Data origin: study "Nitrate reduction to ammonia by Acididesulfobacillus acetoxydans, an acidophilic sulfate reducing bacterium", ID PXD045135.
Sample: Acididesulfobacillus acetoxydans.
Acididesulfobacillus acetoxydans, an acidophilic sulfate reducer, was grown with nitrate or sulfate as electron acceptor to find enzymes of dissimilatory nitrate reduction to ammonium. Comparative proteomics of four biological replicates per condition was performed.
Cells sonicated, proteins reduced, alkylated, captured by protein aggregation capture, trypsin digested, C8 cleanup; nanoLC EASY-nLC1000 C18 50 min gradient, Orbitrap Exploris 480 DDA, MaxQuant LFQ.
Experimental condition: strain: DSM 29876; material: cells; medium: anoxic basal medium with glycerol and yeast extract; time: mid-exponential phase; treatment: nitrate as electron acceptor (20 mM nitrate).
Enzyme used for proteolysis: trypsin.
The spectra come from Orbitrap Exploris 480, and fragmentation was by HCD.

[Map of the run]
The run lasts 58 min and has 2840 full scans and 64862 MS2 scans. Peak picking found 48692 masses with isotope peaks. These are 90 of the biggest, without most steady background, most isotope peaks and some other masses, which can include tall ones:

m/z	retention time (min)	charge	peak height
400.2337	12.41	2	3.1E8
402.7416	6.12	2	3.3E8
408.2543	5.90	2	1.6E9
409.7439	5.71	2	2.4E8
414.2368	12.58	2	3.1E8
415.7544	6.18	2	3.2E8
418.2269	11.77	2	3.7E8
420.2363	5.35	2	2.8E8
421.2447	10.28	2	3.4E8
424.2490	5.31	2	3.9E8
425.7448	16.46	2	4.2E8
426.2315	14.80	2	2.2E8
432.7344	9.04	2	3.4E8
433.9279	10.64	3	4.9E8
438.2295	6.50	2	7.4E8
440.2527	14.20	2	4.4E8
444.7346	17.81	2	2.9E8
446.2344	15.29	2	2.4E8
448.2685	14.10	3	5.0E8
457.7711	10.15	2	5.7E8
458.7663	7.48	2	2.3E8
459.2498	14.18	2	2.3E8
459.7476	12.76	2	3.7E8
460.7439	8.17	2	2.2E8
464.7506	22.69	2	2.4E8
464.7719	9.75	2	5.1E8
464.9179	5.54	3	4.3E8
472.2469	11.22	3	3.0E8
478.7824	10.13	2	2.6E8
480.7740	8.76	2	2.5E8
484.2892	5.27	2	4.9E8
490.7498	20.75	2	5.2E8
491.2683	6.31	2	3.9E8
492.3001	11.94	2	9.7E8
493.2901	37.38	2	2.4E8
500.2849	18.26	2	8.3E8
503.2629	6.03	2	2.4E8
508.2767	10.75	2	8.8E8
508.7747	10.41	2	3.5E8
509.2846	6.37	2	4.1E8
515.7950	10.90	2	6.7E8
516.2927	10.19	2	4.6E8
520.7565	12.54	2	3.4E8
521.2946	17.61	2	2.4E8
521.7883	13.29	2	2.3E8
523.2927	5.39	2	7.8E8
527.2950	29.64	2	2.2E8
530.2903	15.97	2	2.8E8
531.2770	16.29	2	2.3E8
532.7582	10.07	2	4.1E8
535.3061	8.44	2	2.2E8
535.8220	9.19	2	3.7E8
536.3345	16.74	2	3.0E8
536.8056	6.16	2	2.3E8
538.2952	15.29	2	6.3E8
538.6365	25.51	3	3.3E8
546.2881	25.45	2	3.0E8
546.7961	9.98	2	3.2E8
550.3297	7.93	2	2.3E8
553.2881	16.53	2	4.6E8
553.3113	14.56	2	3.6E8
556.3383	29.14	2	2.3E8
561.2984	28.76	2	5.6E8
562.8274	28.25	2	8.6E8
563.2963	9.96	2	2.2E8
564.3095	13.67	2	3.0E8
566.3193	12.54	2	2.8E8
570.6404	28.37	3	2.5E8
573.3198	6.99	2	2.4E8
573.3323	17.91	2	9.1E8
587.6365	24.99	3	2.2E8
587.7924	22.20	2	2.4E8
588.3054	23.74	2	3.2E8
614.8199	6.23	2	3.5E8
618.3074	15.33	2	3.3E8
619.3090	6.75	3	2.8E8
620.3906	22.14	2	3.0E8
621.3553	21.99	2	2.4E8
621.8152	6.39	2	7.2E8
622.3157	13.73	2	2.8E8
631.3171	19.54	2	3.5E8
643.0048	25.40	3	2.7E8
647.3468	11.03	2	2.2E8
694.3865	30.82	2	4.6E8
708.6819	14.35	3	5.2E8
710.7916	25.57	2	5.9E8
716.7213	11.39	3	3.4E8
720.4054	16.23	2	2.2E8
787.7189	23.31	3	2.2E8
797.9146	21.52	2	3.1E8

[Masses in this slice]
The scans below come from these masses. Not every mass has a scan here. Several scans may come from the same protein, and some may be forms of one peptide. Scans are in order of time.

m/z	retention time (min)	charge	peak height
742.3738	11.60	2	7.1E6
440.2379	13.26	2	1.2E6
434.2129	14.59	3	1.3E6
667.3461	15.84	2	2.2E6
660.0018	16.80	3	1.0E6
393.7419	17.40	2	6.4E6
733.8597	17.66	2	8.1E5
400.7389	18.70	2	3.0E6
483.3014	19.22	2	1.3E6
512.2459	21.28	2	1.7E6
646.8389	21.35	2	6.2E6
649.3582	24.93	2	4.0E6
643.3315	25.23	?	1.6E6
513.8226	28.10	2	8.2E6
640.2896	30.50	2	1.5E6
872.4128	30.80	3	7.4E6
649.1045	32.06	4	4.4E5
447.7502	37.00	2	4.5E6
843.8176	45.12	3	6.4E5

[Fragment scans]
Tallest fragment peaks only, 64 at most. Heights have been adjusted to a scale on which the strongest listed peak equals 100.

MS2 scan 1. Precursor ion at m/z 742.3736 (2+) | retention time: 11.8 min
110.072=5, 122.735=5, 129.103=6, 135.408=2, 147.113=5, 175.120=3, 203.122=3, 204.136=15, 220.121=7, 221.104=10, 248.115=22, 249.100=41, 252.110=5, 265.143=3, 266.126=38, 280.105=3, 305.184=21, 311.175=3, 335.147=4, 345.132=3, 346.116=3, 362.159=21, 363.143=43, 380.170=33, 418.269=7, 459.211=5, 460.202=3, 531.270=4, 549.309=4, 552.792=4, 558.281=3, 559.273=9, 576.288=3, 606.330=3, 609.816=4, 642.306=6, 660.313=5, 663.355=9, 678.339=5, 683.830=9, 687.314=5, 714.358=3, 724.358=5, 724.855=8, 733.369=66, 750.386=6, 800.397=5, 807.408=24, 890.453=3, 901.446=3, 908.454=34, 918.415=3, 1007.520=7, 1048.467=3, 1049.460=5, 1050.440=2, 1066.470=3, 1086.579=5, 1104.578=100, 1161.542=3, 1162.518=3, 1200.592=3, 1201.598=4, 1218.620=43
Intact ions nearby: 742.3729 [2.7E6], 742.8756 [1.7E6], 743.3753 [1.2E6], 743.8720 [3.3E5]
Rank 1: QHNPVTGSGGMLTGK (99%)
Ion assignments:
m/z 110.07: imm. H
m/z 129.10: y1-H2O+
m/z 147.11: y1+
m/z 204.14: y2+
m/z 248.12: b2-H2O+
m/z 249.10: b2-NH3+
m/z 252.11: internal-HN
m/z 266.13: b2+
m/z 305.18: y3+
m/z 311.18: internal-NPV
m/z 362.16: b3-H2O+
m/z 363.14: b3-NH3+
m/z 380.17: b3+
m/z 418.27: y4+
m/z 459.21: b4-H2O+
m/z 549.31: y5+
m/z 552.79: y12++
m/z 558.28: b5-H2O+
m/z 576.29: b5+
m/z 606.33: y6+
m/z 609.82: y13++
m/z 660.31: b6-NH3+
m/z 663.36: y7+
m/z 678.34: y14++
m/z 733.37: precursor-H2O++
m/z 750.39: y8+
m/z 807.41: y9+
m/z 890.45: y10-H2O+
m/z 908.45: y10+
m/z 918.42: b10-NH3+
m/z 1007.52: y11+
m/z 1048.47: b11-H2O+
m/z 1049.46: b11-NH3+
m/z 1066.47: b11+
m/z 1104.58: y12+
m/z 1161.54: b12-H2O+
m/z 1201.60: y13-NH3+
m/z 1218.62: y13+

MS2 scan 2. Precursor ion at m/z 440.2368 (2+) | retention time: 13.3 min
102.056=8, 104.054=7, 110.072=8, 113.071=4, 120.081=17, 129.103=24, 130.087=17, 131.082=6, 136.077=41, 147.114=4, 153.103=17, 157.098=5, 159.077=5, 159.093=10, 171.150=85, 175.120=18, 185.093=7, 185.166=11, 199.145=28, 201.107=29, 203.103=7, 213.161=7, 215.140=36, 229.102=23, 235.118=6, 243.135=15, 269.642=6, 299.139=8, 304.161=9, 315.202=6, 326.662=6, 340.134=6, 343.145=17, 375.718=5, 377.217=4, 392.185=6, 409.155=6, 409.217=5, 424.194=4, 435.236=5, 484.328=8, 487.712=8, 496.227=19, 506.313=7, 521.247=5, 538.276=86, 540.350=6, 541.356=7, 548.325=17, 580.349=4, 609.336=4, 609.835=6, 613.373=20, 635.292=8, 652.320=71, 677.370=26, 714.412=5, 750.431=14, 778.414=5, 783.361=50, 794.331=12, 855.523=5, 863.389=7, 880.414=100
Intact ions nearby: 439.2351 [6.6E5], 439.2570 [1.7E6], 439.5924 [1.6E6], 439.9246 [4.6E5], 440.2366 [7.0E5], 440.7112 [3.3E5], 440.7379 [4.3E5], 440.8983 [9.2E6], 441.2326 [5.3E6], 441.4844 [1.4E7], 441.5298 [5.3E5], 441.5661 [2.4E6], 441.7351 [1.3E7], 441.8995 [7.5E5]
Rank 1: TTELM(+15.99)LR (90%)
Ion assignments:
m/z 102.06: imm. E
m/z 104.05: imm. M
m/z 175.12: y1+
m/z 185.09: b2-H2O+
m/z 203.10: b2+
m/z 435.24: y3+
m/z 484.33: y4-CH4SO+
m/z 548.33: y4+
m/z 613.37: y5-CH4SO+
m/z 677.37: y5+
m/z 714.41: y6-CH4SO+
m/z 778.41: y6+
Probable second peptide in the scan: VVLEPMNPHER/3 at m/z 440.90, with b2+ 199.15, y2+ 304.16, y4+ 538.28, y5+ 652.32, y6+ 783.36, y7+ 880.41

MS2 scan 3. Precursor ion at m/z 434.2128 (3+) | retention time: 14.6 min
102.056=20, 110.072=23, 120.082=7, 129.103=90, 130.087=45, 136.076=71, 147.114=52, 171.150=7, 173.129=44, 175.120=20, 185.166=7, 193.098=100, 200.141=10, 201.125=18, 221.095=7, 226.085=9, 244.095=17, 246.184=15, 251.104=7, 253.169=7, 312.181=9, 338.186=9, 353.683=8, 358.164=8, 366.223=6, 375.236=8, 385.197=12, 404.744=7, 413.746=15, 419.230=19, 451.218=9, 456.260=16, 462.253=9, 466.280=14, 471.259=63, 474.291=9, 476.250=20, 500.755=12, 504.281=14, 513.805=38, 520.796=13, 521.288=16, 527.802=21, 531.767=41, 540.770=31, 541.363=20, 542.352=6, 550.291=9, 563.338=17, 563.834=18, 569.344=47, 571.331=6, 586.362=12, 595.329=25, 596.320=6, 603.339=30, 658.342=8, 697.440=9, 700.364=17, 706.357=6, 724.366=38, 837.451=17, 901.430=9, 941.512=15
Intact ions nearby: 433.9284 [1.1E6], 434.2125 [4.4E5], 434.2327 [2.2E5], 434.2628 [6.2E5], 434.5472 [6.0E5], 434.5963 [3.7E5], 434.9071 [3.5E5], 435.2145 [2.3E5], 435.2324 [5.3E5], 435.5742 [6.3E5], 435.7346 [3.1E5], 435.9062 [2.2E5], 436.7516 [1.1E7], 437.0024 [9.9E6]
Rank 1: GYENLEEKYR (99%)
Ion assignments:
m/z 102.06: imm. E
m/z 136.08: imm. Y
m/z 175.12: y1+
m/z 193.10: a2+
m/z 221.10: b2+
m/z 338.19: y2+
m/z 353.68: y5-H2O++
m/z 419.23: y6++
m/z 466.28: y3+
m/z 476.25: y7++
m/z 531.77: y8-H2O++
m/z 540.77: y8++
m/z 595.33: y4+
m/z 706.36: y5-H2O+
m/z 724.37: y5+
m/z 837.45: y6+
Probable second peptide in the scan: IREGLKEDIVK/3 at m/z 433.93, with y1+ 147.11, y2+ 246.18, b4+ 456.26, y4+ 474.29, b5+ 569.34, y5+ 603.34, b6+ 697.44, b8+ 941.51

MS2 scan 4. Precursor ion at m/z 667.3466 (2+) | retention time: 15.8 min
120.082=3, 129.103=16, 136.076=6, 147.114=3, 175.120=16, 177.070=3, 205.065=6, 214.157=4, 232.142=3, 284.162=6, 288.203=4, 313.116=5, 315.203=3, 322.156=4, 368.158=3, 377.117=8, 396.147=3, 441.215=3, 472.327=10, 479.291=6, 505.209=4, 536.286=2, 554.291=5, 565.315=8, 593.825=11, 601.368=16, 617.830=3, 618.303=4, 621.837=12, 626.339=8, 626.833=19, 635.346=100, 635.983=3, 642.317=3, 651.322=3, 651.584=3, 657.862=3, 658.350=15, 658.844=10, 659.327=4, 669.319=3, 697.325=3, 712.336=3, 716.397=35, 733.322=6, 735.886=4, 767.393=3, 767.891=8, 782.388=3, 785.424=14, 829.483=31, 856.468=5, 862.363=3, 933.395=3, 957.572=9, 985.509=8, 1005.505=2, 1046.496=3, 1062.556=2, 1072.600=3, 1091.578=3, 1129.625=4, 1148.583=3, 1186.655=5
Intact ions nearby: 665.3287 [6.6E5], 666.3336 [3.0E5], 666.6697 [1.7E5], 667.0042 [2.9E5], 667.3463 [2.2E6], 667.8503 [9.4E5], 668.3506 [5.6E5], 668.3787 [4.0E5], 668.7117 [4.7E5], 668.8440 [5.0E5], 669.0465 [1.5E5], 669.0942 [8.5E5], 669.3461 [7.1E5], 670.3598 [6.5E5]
Rank 1: M(+15.99)GGDKLDEAIIR (99%)
Ion assignments:
m/z 175.12: y1+
m/z 177.07: a2+
m/z 205.07: b2+
m/z 288.20: y2+
m/z 313.12: b4-CH4SO+
m/z 377.12: b4+
m/z 472.33: y4+
m/z 479.29: y8++
m/z 505.21: b5+
m/z 565.32: y10++
m/z 593.83: y11++
m/z 601.37: y5+
m/z 618.30: b6+
m/z 635.35: precursor-CH4SO++
m/z 658.35: precursor-H2O++
m/z 669.32: b7-CH4SO+
m/z 716.40: y6+
m/z 733.32: b7+
m/z 829.48: y7+
m/z 862.36: b8+
m/z 933.40: b9+
m/z 957.57: y8+
m/z 1046.50: b10+
m/z 1072.60: y9+
m/z 1129.63: y10+
m/z 1186.66: y11+

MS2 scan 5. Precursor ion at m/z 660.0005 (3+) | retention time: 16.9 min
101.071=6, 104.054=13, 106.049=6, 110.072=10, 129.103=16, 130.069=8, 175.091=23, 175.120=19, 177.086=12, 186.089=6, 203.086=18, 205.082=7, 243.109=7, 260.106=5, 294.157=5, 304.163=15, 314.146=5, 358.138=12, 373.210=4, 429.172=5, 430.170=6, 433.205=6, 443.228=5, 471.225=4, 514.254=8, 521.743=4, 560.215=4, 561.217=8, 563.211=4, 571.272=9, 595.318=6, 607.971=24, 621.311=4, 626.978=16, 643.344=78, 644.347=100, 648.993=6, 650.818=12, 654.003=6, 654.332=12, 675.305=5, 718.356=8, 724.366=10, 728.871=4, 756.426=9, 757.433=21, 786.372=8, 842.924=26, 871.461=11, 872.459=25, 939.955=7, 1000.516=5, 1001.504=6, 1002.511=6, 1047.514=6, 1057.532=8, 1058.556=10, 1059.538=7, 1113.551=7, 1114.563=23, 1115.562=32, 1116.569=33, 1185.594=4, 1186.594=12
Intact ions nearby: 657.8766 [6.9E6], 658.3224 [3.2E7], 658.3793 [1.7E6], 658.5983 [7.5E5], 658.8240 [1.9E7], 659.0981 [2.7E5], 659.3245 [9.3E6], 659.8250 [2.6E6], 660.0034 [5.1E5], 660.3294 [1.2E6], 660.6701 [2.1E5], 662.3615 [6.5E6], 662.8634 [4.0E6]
Relative to scan 3, this peptide measures about 677.36 Da heavier. Recurring here: scan 3's y1+, y4+ and y5+.
Rank 1: VGHIDRGYENLEEKYR (99%)
Ion assignments:
m/z 110.07: imm. H
m/z 129.10: a2+
m/z 175.12: y1+
m/z 294.16: b3+
m/z 514.25: b9++
m/z 571.27: b10++
m/z 595.32: y4+
m/z 607.97: y14+++
m/z 626.98: y15+++
m/z 650.82: y10++
m/z 654.00: precursor-H2O+++
m/z 654.33: precursor-NH3+++
m/z 718.36: b7-NH3+
m/z 724.37: y5+
m/z 728.87: y11++
m/z 786.37: y12++
m/z 842.92: y13++
m/z 939.96: y15++

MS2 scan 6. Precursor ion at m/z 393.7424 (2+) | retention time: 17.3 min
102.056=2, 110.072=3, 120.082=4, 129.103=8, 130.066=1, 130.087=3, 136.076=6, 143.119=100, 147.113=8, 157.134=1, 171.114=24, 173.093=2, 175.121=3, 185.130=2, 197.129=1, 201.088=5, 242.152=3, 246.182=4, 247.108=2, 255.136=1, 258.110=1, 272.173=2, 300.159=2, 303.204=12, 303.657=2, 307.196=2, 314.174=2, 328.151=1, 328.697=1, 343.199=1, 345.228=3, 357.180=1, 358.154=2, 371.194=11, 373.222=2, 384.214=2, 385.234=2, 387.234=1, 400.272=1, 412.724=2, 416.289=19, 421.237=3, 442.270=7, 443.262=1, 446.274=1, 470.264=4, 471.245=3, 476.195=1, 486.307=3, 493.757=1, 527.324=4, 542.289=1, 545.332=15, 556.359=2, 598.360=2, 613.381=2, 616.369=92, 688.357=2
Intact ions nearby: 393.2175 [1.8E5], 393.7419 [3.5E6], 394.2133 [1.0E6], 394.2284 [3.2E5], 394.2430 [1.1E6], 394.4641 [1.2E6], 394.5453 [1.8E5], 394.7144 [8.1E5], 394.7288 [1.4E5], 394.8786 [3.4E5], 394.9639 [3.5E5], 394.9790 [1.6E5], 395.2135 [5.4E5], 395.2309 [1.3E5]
Rank 1: GLAELGVK (99%)
Ion assignments:
m/z 102.06: imm. E
m/z 129.10: y1-H2O+
m/z 130.09: y1-NH3+
m/z 143.12: a2+
m/z 147.11: y1+
m/z 157.13: internal-LA-CO
m/z 171.11: b2+
m/z 173.09: internal-AE-CO
m/z 185.13: internal-LA
m/z 201.09: internal-AE
m/z 242.15: b3+
m/z 246.18: y2+
m/z 300.16: internal-ELG
m/z 303.20: y3+
m/z 314.17: internal-LAE
m/z 343.20: a4+
m/z 371.19: b4+
m/z 416.29: y4+
m/z 527.32: y5-H2O+
m/z 545.33: y5+
m/z 598.36: y6-H2O+
m/z 616.37: y6+

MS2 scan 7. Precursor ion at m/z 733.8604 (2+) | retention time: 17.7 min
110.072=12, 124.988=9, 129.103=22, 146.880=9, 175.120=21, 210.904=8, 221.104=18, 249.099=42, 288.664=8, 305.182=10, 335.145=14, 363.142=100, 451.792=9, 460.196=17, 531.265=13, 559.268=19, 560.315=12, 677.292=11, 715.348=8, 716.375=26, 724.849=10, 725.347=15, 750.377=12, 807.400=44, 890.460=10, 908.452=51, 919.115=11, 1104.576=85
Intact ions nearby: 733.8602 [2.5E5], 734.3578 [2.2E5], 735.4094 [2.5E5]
Against scan 1, this peptide measures about 17.03 Da lighter. Shared peaks include that scan's y3+, y8+, y9+, y10+ and y12+. Shifted by that mass: that scan's b2+ to 249.10, b3+ to 363.14, b5+ to 559.27.
Rank 1: (-17.03)-QHNPVTGSGGMLTGK (99%)
Ion assignments:
m/z 110.07: imm. H
m/z 129.10: y1-H2O+
m/z 221.10: a2+
m/z 249.10: b2+
m/z 305.18: y3+
m/z 335.15: a3+
m/z 363.14: b3+
m/z 460.20: b4+
m/z 531.27: a5+
m/z 559.27: b5+
m/z 724.85: precursor-H2O++
m/z 725.35: precursor-NH3++
m/z 750.38: y8+
m/z 807.40: y9+
m/z 908.45: y10+
m/z 1104.58: y12+

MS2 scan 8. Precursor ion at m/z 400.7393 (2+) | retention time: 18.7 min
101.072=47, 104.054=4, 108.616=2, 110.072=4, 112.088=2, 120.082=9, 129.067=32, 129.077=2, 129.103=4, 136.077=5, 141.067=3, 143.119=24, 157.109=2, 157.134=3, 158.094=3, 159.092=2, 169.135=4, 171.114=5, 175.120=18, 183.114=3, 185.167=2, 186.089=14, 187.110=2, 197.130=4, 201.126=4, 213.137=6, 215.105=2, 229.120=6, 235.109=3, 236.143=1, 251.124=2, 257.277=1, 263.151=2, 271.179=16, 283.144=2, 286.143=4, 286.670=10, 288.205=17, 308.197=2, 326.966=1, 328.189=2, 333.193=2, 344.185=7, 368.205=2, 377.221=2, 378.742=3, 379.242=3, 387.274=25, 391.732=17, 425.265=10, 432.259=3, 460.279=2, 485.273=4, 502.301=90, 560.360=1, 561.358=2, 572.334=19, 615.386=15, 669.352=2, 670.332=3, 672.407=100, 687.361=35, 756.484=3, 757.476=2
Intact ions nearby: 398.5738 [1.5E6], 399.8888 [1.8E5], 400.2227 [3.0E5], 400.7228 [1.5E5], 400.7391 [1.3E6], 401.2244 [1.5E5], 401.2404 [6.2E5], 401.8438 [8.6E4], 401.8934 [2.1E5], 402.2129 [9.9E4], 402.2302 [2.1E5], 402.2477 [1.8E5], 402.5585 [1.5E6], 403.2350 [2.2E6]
Rank 1: GAGLDVLR (99%)
Ion assignments:
m/z 101.07: a2+
m/z 112.09: imm. R-NH3
m/z 129.07: b2+
m/z 143.12: internal-GL-CO
m/z 157.11: y1-H2O+
m/z 158.09: a3+
m/z 171.11: internal-GL
m/z 175.12: y1+
m/z 186.09: b3+
m/z 187.11: internal-DV-CO
m/z 201.13: internal-LD-CO
m/z 215.11: internal-DV
m/z 229.12: internal-LD
m/z 271.18: y2-NH3+
m/z 286.14: internal-GLD
m/z 288.21: y2+
m/z 308.20: y5++
m/z 328.19: internal-LDV
m/z 387.27: y3+
m/z 391.73: precursor-H2O++
m/z 485.27: y4-NH3+
m/z 502.30: y4+
m/z 615.39: y5+
m/z 672.41: y6+

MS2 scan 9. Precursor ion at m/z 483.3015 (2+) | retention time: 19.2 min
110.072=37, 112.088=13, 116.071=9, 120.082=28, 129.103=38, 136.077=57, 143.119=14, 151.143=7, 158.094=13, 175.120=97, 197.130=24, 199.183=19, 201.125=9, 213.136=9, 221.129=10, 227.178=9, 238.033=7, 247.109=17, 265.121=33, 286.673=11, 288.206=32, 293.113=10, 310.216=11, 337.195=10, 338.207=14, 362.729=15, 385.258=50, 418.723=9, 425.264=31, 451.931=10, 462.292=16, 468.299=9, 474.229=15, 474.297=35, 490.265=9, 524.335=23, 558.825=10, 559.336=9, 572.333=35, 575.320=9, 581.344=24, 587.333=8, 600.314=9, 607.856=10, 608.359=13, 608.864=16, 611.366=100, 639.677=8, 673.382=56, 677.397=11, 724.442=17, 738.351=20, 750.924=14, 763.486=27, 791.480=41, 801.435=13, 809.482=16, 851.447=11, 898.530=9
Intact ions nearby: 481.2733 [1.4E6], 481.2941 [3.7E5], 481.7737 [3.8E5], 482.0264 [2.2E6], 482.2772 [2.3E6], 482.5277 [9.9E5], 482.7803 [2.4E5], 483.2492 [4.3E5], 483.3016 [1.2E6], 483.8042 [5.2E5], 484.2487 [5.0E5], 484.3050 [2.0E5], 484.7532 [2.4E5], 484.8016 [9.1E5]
Rank 1: (-17.03)-QLISRPLR (90%)
Ion assignments:
m/z 112.09: imm. R-NH3
m/z 158.09: y1-NH3+
m/z 175.12: y1+
m/z 197.13: a2+
m/z 288.21: y2+
m/z 310.22: a3+
m/z 338.21: b3+
m/z 362.73: y6-NH3++
m/z 385.26: y3+
m/z 474.30: precursor-H2O++
m/z 524.34: y4-NH3+
m/z 581.34: b5+
m/z 611.37: y5-NH3+
m/z 763.49: a7+
m/z 791.48: b7+

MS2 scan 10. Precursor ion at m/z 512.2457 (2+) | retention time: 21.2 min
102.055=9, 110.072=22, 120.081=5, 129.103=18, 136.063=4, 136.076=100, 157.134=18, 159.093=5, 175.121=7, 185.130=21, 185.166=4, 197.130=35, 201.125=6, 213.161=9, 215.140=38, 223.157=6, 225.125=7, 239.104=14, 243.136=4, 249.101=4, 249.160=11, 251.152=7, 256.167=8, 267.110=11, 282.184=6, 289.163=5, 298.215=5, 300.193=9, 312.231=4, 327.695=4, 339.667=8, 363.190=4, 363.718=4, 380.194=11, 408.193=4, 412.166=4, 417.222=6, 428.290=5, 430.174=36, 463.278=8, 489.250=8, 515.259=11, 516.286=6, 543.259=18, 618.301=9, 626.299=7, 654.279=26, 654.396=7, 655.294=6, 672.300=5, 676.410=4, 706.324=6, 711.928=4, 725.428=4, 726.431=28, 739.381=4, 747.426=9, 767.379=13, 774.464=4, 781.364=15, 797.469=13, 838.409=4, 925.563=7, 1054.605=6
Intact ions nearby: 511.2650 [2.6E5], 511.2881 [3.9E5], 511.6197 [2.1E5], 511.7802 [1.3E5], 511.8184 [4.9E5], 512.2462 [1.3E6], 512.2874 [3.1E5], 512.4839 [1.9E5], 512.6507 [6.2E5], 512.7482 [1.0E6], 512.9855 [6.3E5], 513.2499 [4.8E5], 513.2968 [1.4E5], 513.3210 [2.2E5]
Rank 1: ELYEHIYG (90%)
Ion assignments:
m/z 102.06: a1+
m/z 110.07: imm. H
m/z 136.08: imm. Y
m/z 215.14: a2+
m/z 225.13: b2-H2O+
m/z 239.10: y2+
m/z 243.14: b2+
m/z 380.19: internal-EHI
m/z 412.17: internal-YEH-H2O
m/z 430.17: internal-YEH
m/z 489.25: y4+
m/z 543.26: internal-LYEH
m/z 618.30: y5+
m/z 672.30: b5+
m/z 767.38: b6-H2O+
m/z 781.36: y6+
Probable second peptide in the scan: LAAIIEKAPLVQGGR/3 at m/z 512.65, with y1+ 175.12, b2+ 185.13, b3+ 256.17, y3+ 289.16, y4+ 417.22, y7+ 726.43, y8+ 797.47, y9+ 925.56, y10+ 1054.61

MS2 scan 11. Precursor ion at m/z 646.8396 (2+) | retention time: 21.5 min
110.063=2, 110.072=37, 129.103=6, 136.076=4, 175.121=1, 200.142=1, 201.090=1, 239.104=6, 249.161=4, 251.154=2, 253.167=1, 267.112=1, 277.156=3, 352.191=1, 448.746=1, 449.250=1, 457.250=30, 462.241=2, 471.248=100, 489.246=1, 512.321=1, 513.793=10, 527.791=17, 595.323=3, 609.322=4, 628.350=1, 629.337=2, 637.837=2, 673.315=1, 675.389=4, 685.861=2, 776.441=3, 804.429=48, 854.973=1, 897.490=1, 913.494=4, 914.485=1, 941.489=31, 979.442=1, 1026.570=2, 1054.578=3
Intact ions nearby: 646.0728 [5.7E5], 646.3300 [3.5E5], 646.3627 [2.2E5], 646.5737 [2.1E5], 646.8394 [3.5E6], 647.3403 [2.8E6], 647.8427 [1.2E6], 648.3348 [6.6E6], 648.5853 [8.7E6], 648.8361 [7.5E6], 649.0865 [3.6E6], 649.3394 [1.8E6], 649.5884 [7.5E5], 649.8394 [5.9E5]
Compared with scan 10, this peptide measures about 269.19 Da heavier. Shared peaks include that scan's y2+ and y4+. Shifted by that mass: that scan's b2+ to 512.32 (b4+ here), b5+ to 941.49 (b7+ here).
Rank 1: LRELYEHIYG (99%)
Ion assignments:
m/z 110.07: imm. H
m/z 136.08: imm. Y
m/z 239.10: y2+
m/z 249.16: internal-LY-CO
m/z 251.15: internal-HI
m/z 253.17: b2-NH3+
m/z 267.11: internal-EH
m/z 277.16: internal-LY
m/z 352.19: y3+
m/z 462.24: b7-H2O++
m/z 471.25: b7++
m/z 489.25: y4+
m/z 512.32: b4+
m/z 527.79: b8++
m/z 609.32: b9++
m/z 637.84: precursor-H2O++
m/z 675.39: b5+
m/z 804.43: b6+
m/z 913.49: a7+
m/z 941.49: b7+
m/z 1054.58: b8+

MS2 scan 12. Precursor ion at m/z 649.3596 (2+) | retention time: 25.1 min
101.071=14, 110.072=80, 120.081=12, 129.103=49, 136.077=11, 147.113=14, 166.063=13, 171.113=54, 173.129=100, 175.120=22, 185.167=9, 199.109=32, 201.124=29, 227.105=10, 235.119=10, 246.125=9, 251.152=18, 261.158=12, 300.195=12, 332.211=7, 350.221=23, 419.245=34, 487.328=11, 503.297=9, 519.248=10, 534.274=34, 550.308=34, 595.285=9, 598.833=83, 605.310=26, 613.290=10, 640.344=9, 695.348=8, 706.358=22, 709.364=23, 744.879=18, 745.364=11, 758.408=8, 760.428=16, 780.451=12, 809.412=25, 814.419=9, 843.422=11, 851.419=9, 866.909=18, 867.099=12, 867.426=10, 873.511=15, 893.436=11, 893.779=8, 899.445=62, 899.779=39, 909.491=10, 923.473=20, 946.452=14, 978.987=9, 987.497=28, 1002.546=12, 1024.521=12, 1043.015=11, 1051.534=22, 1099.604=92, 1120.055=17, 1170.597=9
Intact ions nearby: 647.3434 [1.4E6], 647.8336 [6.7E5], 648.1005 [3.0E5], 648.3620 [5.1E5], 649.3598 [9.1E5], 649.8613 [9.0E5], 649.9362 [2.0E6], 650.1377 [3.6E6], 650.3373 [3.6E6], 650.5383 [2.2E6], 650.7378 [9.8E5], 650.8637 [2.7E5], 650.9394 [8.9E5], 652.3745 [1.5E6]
Rank 1: TPPELSADILNK (99%)
Ion assignments:
m/z 129.10: y1-H2O+
m/z 147.11: y1+
m/z 171.11: a2+
m/z 199.11: b2+
m/z 261.16: y2+
m/z 487.33: y4+
m/z 550.31: y10++
m/z 598.83: y11++
m/z 613.29: internal-PELSAD
m/z 760.43: y7+
m/z 873.51: y8+
m/z 1002.55: y9+
m/z 1099.60: y10+

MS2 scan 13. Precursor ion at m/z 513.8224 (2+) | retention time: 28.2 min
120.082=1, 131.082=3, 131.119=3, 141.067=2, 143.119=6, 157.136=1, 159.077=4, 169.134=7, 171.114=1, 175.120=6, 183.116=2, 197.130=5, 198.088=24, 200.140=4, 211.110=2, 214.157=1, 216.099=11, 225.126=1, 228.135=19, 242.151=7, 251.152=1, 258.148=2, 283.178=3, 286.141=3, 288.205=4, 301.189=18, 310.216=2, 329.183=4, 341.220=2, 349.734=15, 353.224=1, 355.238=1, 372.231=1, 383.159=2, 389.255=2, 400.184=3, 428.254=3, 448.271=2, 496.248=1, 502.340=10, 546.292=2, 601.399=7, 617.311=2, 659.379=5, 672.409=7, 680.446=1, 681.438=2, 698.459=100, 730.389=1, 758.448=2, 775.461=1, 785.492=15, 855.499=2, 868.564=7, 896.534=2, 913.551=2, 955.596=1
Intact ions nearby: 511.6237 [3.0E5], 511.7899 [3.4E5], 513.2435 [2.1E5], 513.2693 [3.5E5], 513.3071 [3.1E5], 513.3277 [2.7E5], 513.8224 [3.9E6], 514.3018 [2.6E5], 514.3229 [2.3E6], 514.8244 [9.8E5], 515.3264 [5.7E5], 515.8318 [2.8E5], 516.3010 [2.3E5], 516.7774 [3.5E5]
Rank 1: ASGLPVLTLR (99%)
Ion assignments:
m/z 131.08: a2+
m/z 141.07: b2-H2O+
m/z 143.12: internal-GL-CO
m/z 159.08: b2+
m/z 169.13: internal-PV-CO
m/z 171.11: internal-GL
m/z 175.12: y1+
m/z 197.13: internal-PV
m/z 198.09: b3-H2O+
m/z 216.10: b3+
m/z 258.15: internal-SGL
m/z 288.21: y2+
m/z 301.19: a4+
m/z 310.22: internal-LPV
m/z 329.18: b4+
m/z 341.22: y6-NH3++
m/z 349.73: y6++
m/z 372.23: y3-NH3+
m/z 389.26: y3+
m/z 502.34: y4+
m/z 601.40: y5+
m/z 680.45: y6-H2O+
m/z 681.44: y6-NH3+
m/z 698.46: y6+
m/z 868.56: y8+
m/z 955.60: y9+

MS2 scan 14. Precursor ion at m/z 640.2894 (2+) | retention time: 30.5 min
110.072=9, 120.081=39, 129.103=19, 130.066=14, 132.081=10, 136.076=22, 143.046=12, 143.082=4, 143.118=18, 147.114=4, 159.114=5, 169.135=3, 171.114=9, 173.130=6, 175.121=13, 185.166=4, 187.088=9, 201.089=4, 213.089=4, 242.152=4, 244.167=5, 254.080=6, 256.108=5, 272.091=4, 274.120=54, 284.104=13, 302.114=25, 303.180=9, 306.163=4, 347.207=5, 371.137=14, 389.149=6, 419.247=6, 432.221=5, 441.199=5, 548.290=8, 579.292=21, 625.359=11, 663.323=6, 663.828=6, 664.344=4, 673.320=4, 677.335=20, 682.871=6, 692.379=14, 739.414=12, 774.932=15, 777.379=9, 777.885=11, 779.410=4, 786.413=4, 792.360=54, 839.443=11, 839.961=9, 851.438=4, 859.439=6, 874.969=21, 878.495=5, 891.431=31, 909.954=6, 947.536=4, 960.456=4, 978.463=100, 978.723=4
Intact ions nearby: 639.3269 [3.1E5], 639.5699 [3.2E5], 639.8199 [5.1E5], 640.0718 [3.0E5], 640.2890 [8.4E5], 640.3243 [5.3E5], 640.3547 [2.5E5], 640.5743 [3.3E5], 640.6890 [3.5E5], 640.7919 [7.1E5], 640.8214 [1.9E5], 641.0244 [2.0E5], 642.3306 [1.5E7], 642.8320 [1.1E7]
Rank 1: DWSVDEELMR (99%)
Ion assignments:
m/z 175.12: y1+
m/z 274.12: a2+
m/z 284.10: b2-H2O+
m/z 302.11: b2+
m/z 306.16: y2+
m/z 371.14: b3-H2O+
m/z 389.15: b3+
m/z 419.25: y3+
m/z 548.29: y4+
m/z 677.34: y5+
m/z 792.36: y6+
m/z 891.43: y7+
m/z 960.46: y8-H2O+
m/z 978.46: y8+
Probable second peptide in the scan: LVREDKEENPDIDYFLFEQR/4 at m/z 639.57, with y2+ 303.18, y3+ 432.22, y4+ 579.29, y5+ 692.38, y6+ 839.44

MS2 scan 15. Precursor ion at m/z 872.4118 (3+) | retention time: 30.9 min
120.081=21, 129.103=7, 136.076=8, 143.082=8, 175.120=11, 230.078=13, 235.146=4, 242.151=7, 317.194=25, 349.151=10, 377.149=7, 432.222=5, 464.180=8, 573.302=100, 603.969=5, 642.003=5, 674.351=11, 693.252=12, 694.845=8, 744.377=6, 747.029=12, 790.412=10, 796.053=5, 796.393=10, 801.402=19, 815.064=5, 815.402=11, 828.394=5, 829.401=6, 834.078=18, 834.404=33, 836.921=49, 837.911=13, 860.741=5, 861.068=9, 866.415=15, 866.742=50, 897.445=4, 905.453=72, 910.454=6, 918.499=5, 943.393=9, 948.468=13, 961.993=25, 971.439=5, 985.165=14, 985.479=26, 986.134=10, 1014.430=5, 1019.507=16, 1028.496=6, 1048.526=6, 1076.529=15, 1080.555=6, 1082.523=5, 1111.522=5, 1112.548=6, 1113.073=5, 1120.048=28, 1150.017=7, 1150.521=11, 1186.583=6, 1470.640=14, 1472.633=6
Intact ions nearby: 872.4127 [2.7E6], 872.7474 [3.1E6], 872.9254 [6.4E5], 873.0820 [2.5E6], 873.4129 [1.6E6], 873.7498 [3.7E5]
Rank 1: DGGFSNDIHANVQDVRTDIEDAAR (99%)
Ion assignments:
m/z 120.08: imm. F
m/z 143.08: internal-AA
m/z 175.12: y1+
m/z 230.08: b3+
m/z 317.19: y3+
m/z 349.15: a4+
m/z 377.15: b4+
m/z 432.22: y4+
m/z 464.18: b5+
m/z 573.30: y10++
m/z 674.35: y6+
m/z 693.25: b7+
m/z 694.85: y12++
m/z 744.38: y13++
m/z 796.05: y21+++
m/z 796.39: y21+++ 13C
m/z 801.40: y14++
m/z 815.06: y22+++
m/z 815.40: y22+++ 13C
m/z 836.92: y15++
m/z 866.42: precursor-H2O+++
m/z 866.74: precursor-NH3+++
m/z 905.45: y16++
m/z 943.39: b9+
m/z 961.99: y17++
m/z 971.44: b18++
m/z 1014.43: b10+
m/z 1019.51: y18++
m/z 1076.53: y19++
m/z 1111.52: y20-NH3++
m/z 1120.05: y20++
m/z 1150.02: b21++
m/z 1150.52: b21++ 13C
m/z 1470.64: b14+

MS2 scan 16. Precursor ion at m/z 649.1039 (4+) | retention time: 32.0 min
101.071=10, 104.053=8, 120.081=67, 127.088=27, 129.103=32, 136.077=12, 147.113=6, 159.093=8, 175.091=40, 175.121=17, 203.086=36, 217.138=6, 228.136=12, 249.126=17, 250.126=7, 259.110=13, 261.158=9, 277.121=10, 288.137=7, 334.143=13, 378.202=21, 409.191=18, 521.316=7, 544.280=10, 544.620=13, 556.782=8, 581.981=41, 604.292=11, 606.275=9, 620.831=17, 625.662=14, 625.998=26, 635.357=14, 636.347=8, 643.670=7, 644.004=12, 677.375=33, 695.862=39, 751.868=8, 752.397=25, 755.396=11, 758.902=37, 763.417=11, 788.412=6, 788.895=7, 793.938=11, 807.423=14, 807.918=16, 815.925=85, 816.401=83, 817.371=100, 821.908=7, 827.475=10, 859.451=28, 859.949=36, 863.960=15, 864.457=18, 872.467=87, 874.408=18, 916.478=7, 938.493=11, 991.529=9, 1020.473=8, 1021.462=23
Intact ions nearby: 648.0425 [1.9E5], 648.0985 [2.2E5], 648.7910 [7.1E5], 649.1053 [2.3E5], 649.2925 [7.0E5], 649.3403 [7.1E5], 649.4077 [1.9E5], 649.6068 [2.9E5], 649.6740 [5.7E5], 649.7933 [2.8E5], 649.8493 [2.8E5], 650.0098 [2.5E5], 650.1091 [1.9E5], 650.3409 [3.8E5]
Rank 1: GTTLIHNAAREPEIVDLQNFLNK (90%)
Ion assignments:
m/z 101.07: imm. Q
m/z 120.08: imm. F
m/z 129.10: y1-H2O+
m/z 147.11: y1+
m/z 261.16: y2+
m/z 521.32: y4+
m/z 635.36: y5+
m/z 695.86: b13++
m/z 752.40: b14++
m/z 763.42: y6+
m/z 859.45: b16++
m/z 859.95: b16++ 13C
m/z 991.53: y8+

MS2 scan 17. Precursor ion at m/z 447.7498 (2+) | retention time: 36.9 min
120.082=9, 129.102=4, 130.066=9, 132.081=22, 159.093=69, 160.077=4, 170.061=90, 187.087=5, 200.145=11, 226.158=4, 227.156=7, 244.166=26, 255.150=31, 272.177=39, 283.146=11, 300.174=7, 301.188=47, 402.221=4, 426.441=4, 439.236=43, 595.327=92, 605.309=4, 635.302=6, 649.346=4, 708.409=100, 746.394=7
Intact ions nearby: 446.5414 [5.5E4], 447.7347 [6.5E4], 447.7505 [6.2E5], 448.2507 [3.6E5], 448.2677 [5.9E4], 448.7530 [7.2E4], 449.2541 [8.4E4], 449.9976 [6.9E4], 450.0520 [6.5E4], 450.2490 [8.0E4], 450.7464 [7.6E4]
Rank 1: WLFFGPK (99%)
Ion assignments:
m/z 120.08: imm. F
m/z 129.10: y1-H2O+
m/z 159.09: imm. W
m/z 226.16: y2-H2O+
m/z 244.17: y2+
m/z 272.18: a2+
m/z 300.17: b2+
m/z 301.19: y3+
m/z 439.24: precursor-NH3++
m/z 595.33: y5+
m/z 708.41: y6+

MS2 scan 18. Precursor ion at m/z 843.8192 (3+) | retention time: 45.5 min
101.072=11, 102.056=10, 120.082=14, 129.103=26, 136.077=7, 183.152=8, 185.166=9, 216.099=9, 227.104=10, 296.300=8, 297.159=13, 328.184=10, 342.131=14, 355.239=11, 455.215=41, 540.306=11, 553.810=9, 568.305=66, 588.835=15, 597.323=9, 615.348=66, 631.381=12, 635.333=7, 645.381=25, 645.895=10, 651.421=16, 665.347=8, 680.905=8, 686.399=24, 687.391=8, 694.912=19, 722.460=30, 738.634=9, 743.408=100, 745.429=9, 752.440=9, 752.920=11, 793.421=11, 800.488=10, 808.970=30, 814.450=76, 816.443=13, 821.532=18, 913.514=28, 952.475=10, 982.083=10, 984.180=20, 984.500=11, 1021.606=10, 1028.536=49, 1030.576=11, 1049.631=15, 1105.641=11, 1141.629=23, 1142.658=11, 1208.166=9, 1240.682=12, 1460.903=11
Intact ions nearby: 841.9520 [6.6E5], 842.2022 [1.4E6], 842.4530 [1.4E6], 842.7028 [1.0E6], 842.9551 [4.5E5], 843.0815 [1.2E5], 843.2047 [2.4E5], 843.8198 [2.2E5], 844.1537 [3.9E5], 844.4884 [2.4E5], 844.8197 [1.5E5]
Rank 1: IPEDIPQKLALAVLDVAGAPAQTAK (99%)
Ion assignments:
m/z 101.07: imm. Q
m/z 102.06: imm. E
m/z 129.10: y1-H2O+
m/z 183.15: a2+
m/z 227.10: internal-PE
m/z 297.16: internal-PAQ
m/z 342.13: internal-PED
m/z 455.22: b4+
m/z 540.31: a5+
m/z 568.31: b5+
m/z 615.35: y6+
m/z 645.38: b12++
m/z 651.42: internal-PQKLAL
m/z 665.35: b6+
m/z 686.40: b13-NH3++
m/z 694.91: b13++
m/z 743.41: y8+
m/z 793.42: b7+
m/z 808.97: b15++
m/z 814.45: y9+
m/z 913.51: y10+
m/z 1028.54: y11+
m/z 1105.64: b10+
m/z 1141.63: y12+
m/z 1240.68: y13+

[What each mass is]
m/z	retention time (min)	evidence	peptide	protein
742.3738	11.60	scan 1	QHNPVTGSGGMLTGK	L-erythro-3,5-diaminohexanoate dehydrogenase (A0A8S0XBM3)
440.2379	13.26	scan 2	TTELM(+15.99)LR	mreB
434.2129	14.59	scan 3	GYENLEEKYR	murA
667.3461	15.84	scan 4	M(+15.99)GGDKLDEAIIR	mreB
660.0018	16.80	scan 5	VGHIDRGYENLEEKYR	murA
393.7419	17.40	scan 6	GLAELGVK	murA
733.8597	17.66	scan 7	(-17.03)-QHNPVTGSGGMLTGK	L-erythro-3,5-diaminohexanoate dehydrogenase (A0A8S0XBM3)
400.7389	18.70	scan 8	GAGLDVLR	murA
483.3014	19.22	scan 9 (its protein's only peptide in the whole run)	(-17.03)-QLISRPLR	Metallo-beta-lactamase super protein (A0A8S0WPH6) (rests on one peptide)
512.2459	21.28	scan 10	ELYEHIYG	L-erythro-3,5-diaminohexanoate dehydrogenase (A0A8S0XBM3)
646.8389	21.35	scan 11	LRELYEHIYG	L-erythro-3,5-diaminohexanoate dehydrogenase (A0A8S0XBM3)
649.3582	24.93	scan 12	TPPELSADILNK	mreB
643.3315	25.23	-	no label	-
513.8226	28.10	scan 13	ASGLPVLTLR	L-erythro-3,5-diaminohexanoate dehydrogenase (A0A8S0XBM3)
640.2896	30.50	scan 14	DWSVDEELMR	murA
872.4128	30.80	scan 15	DGGFSNDIHANVQDVRTDIEDAAR	Phage shock protein, PspC, N-terminal (A0A8S0WWH1)
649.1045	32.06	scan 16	GTTLIHNAAREPEIVDLQNFLNK	murA
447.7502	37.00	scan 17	WLFFGPK	mreB
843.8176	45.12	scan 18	IPEDIPQKLALAVLDVAGAPAQTAK	L-erythro-3,5-diaminohexanoate dehydrogenase (A0A8S0XBM3)

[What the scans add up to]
- Scans 1, 7, 10, 11, 13 and 18: 5 peptides of L-erythro-3,5-diaminohexanoate dehydrogenase (DEACI_2072, A0A8S0XBM3). These scans cover residues 80-94, 163-187, 237-246 and 343-352 of its 352 residues.
- Scans 2, 4, 12 and 17: 4 peptides of Cell shape-determining protein MreB (mreB, A0A8S0W6C3). These scans cover residues 96-102, 113-119, 199-210 and 290-301 of its 350 residues.
- Scans 3, 5, 6, 8, 14 and 16: 6 peptides of UDP-N-acetylglucosamine 1-carboxyvinyltransferase (murA, A0A8S0Y4E0). These scans cover residues 82-91, 131-138, 180-202, 209-216 and 393-408 of its 419 residues.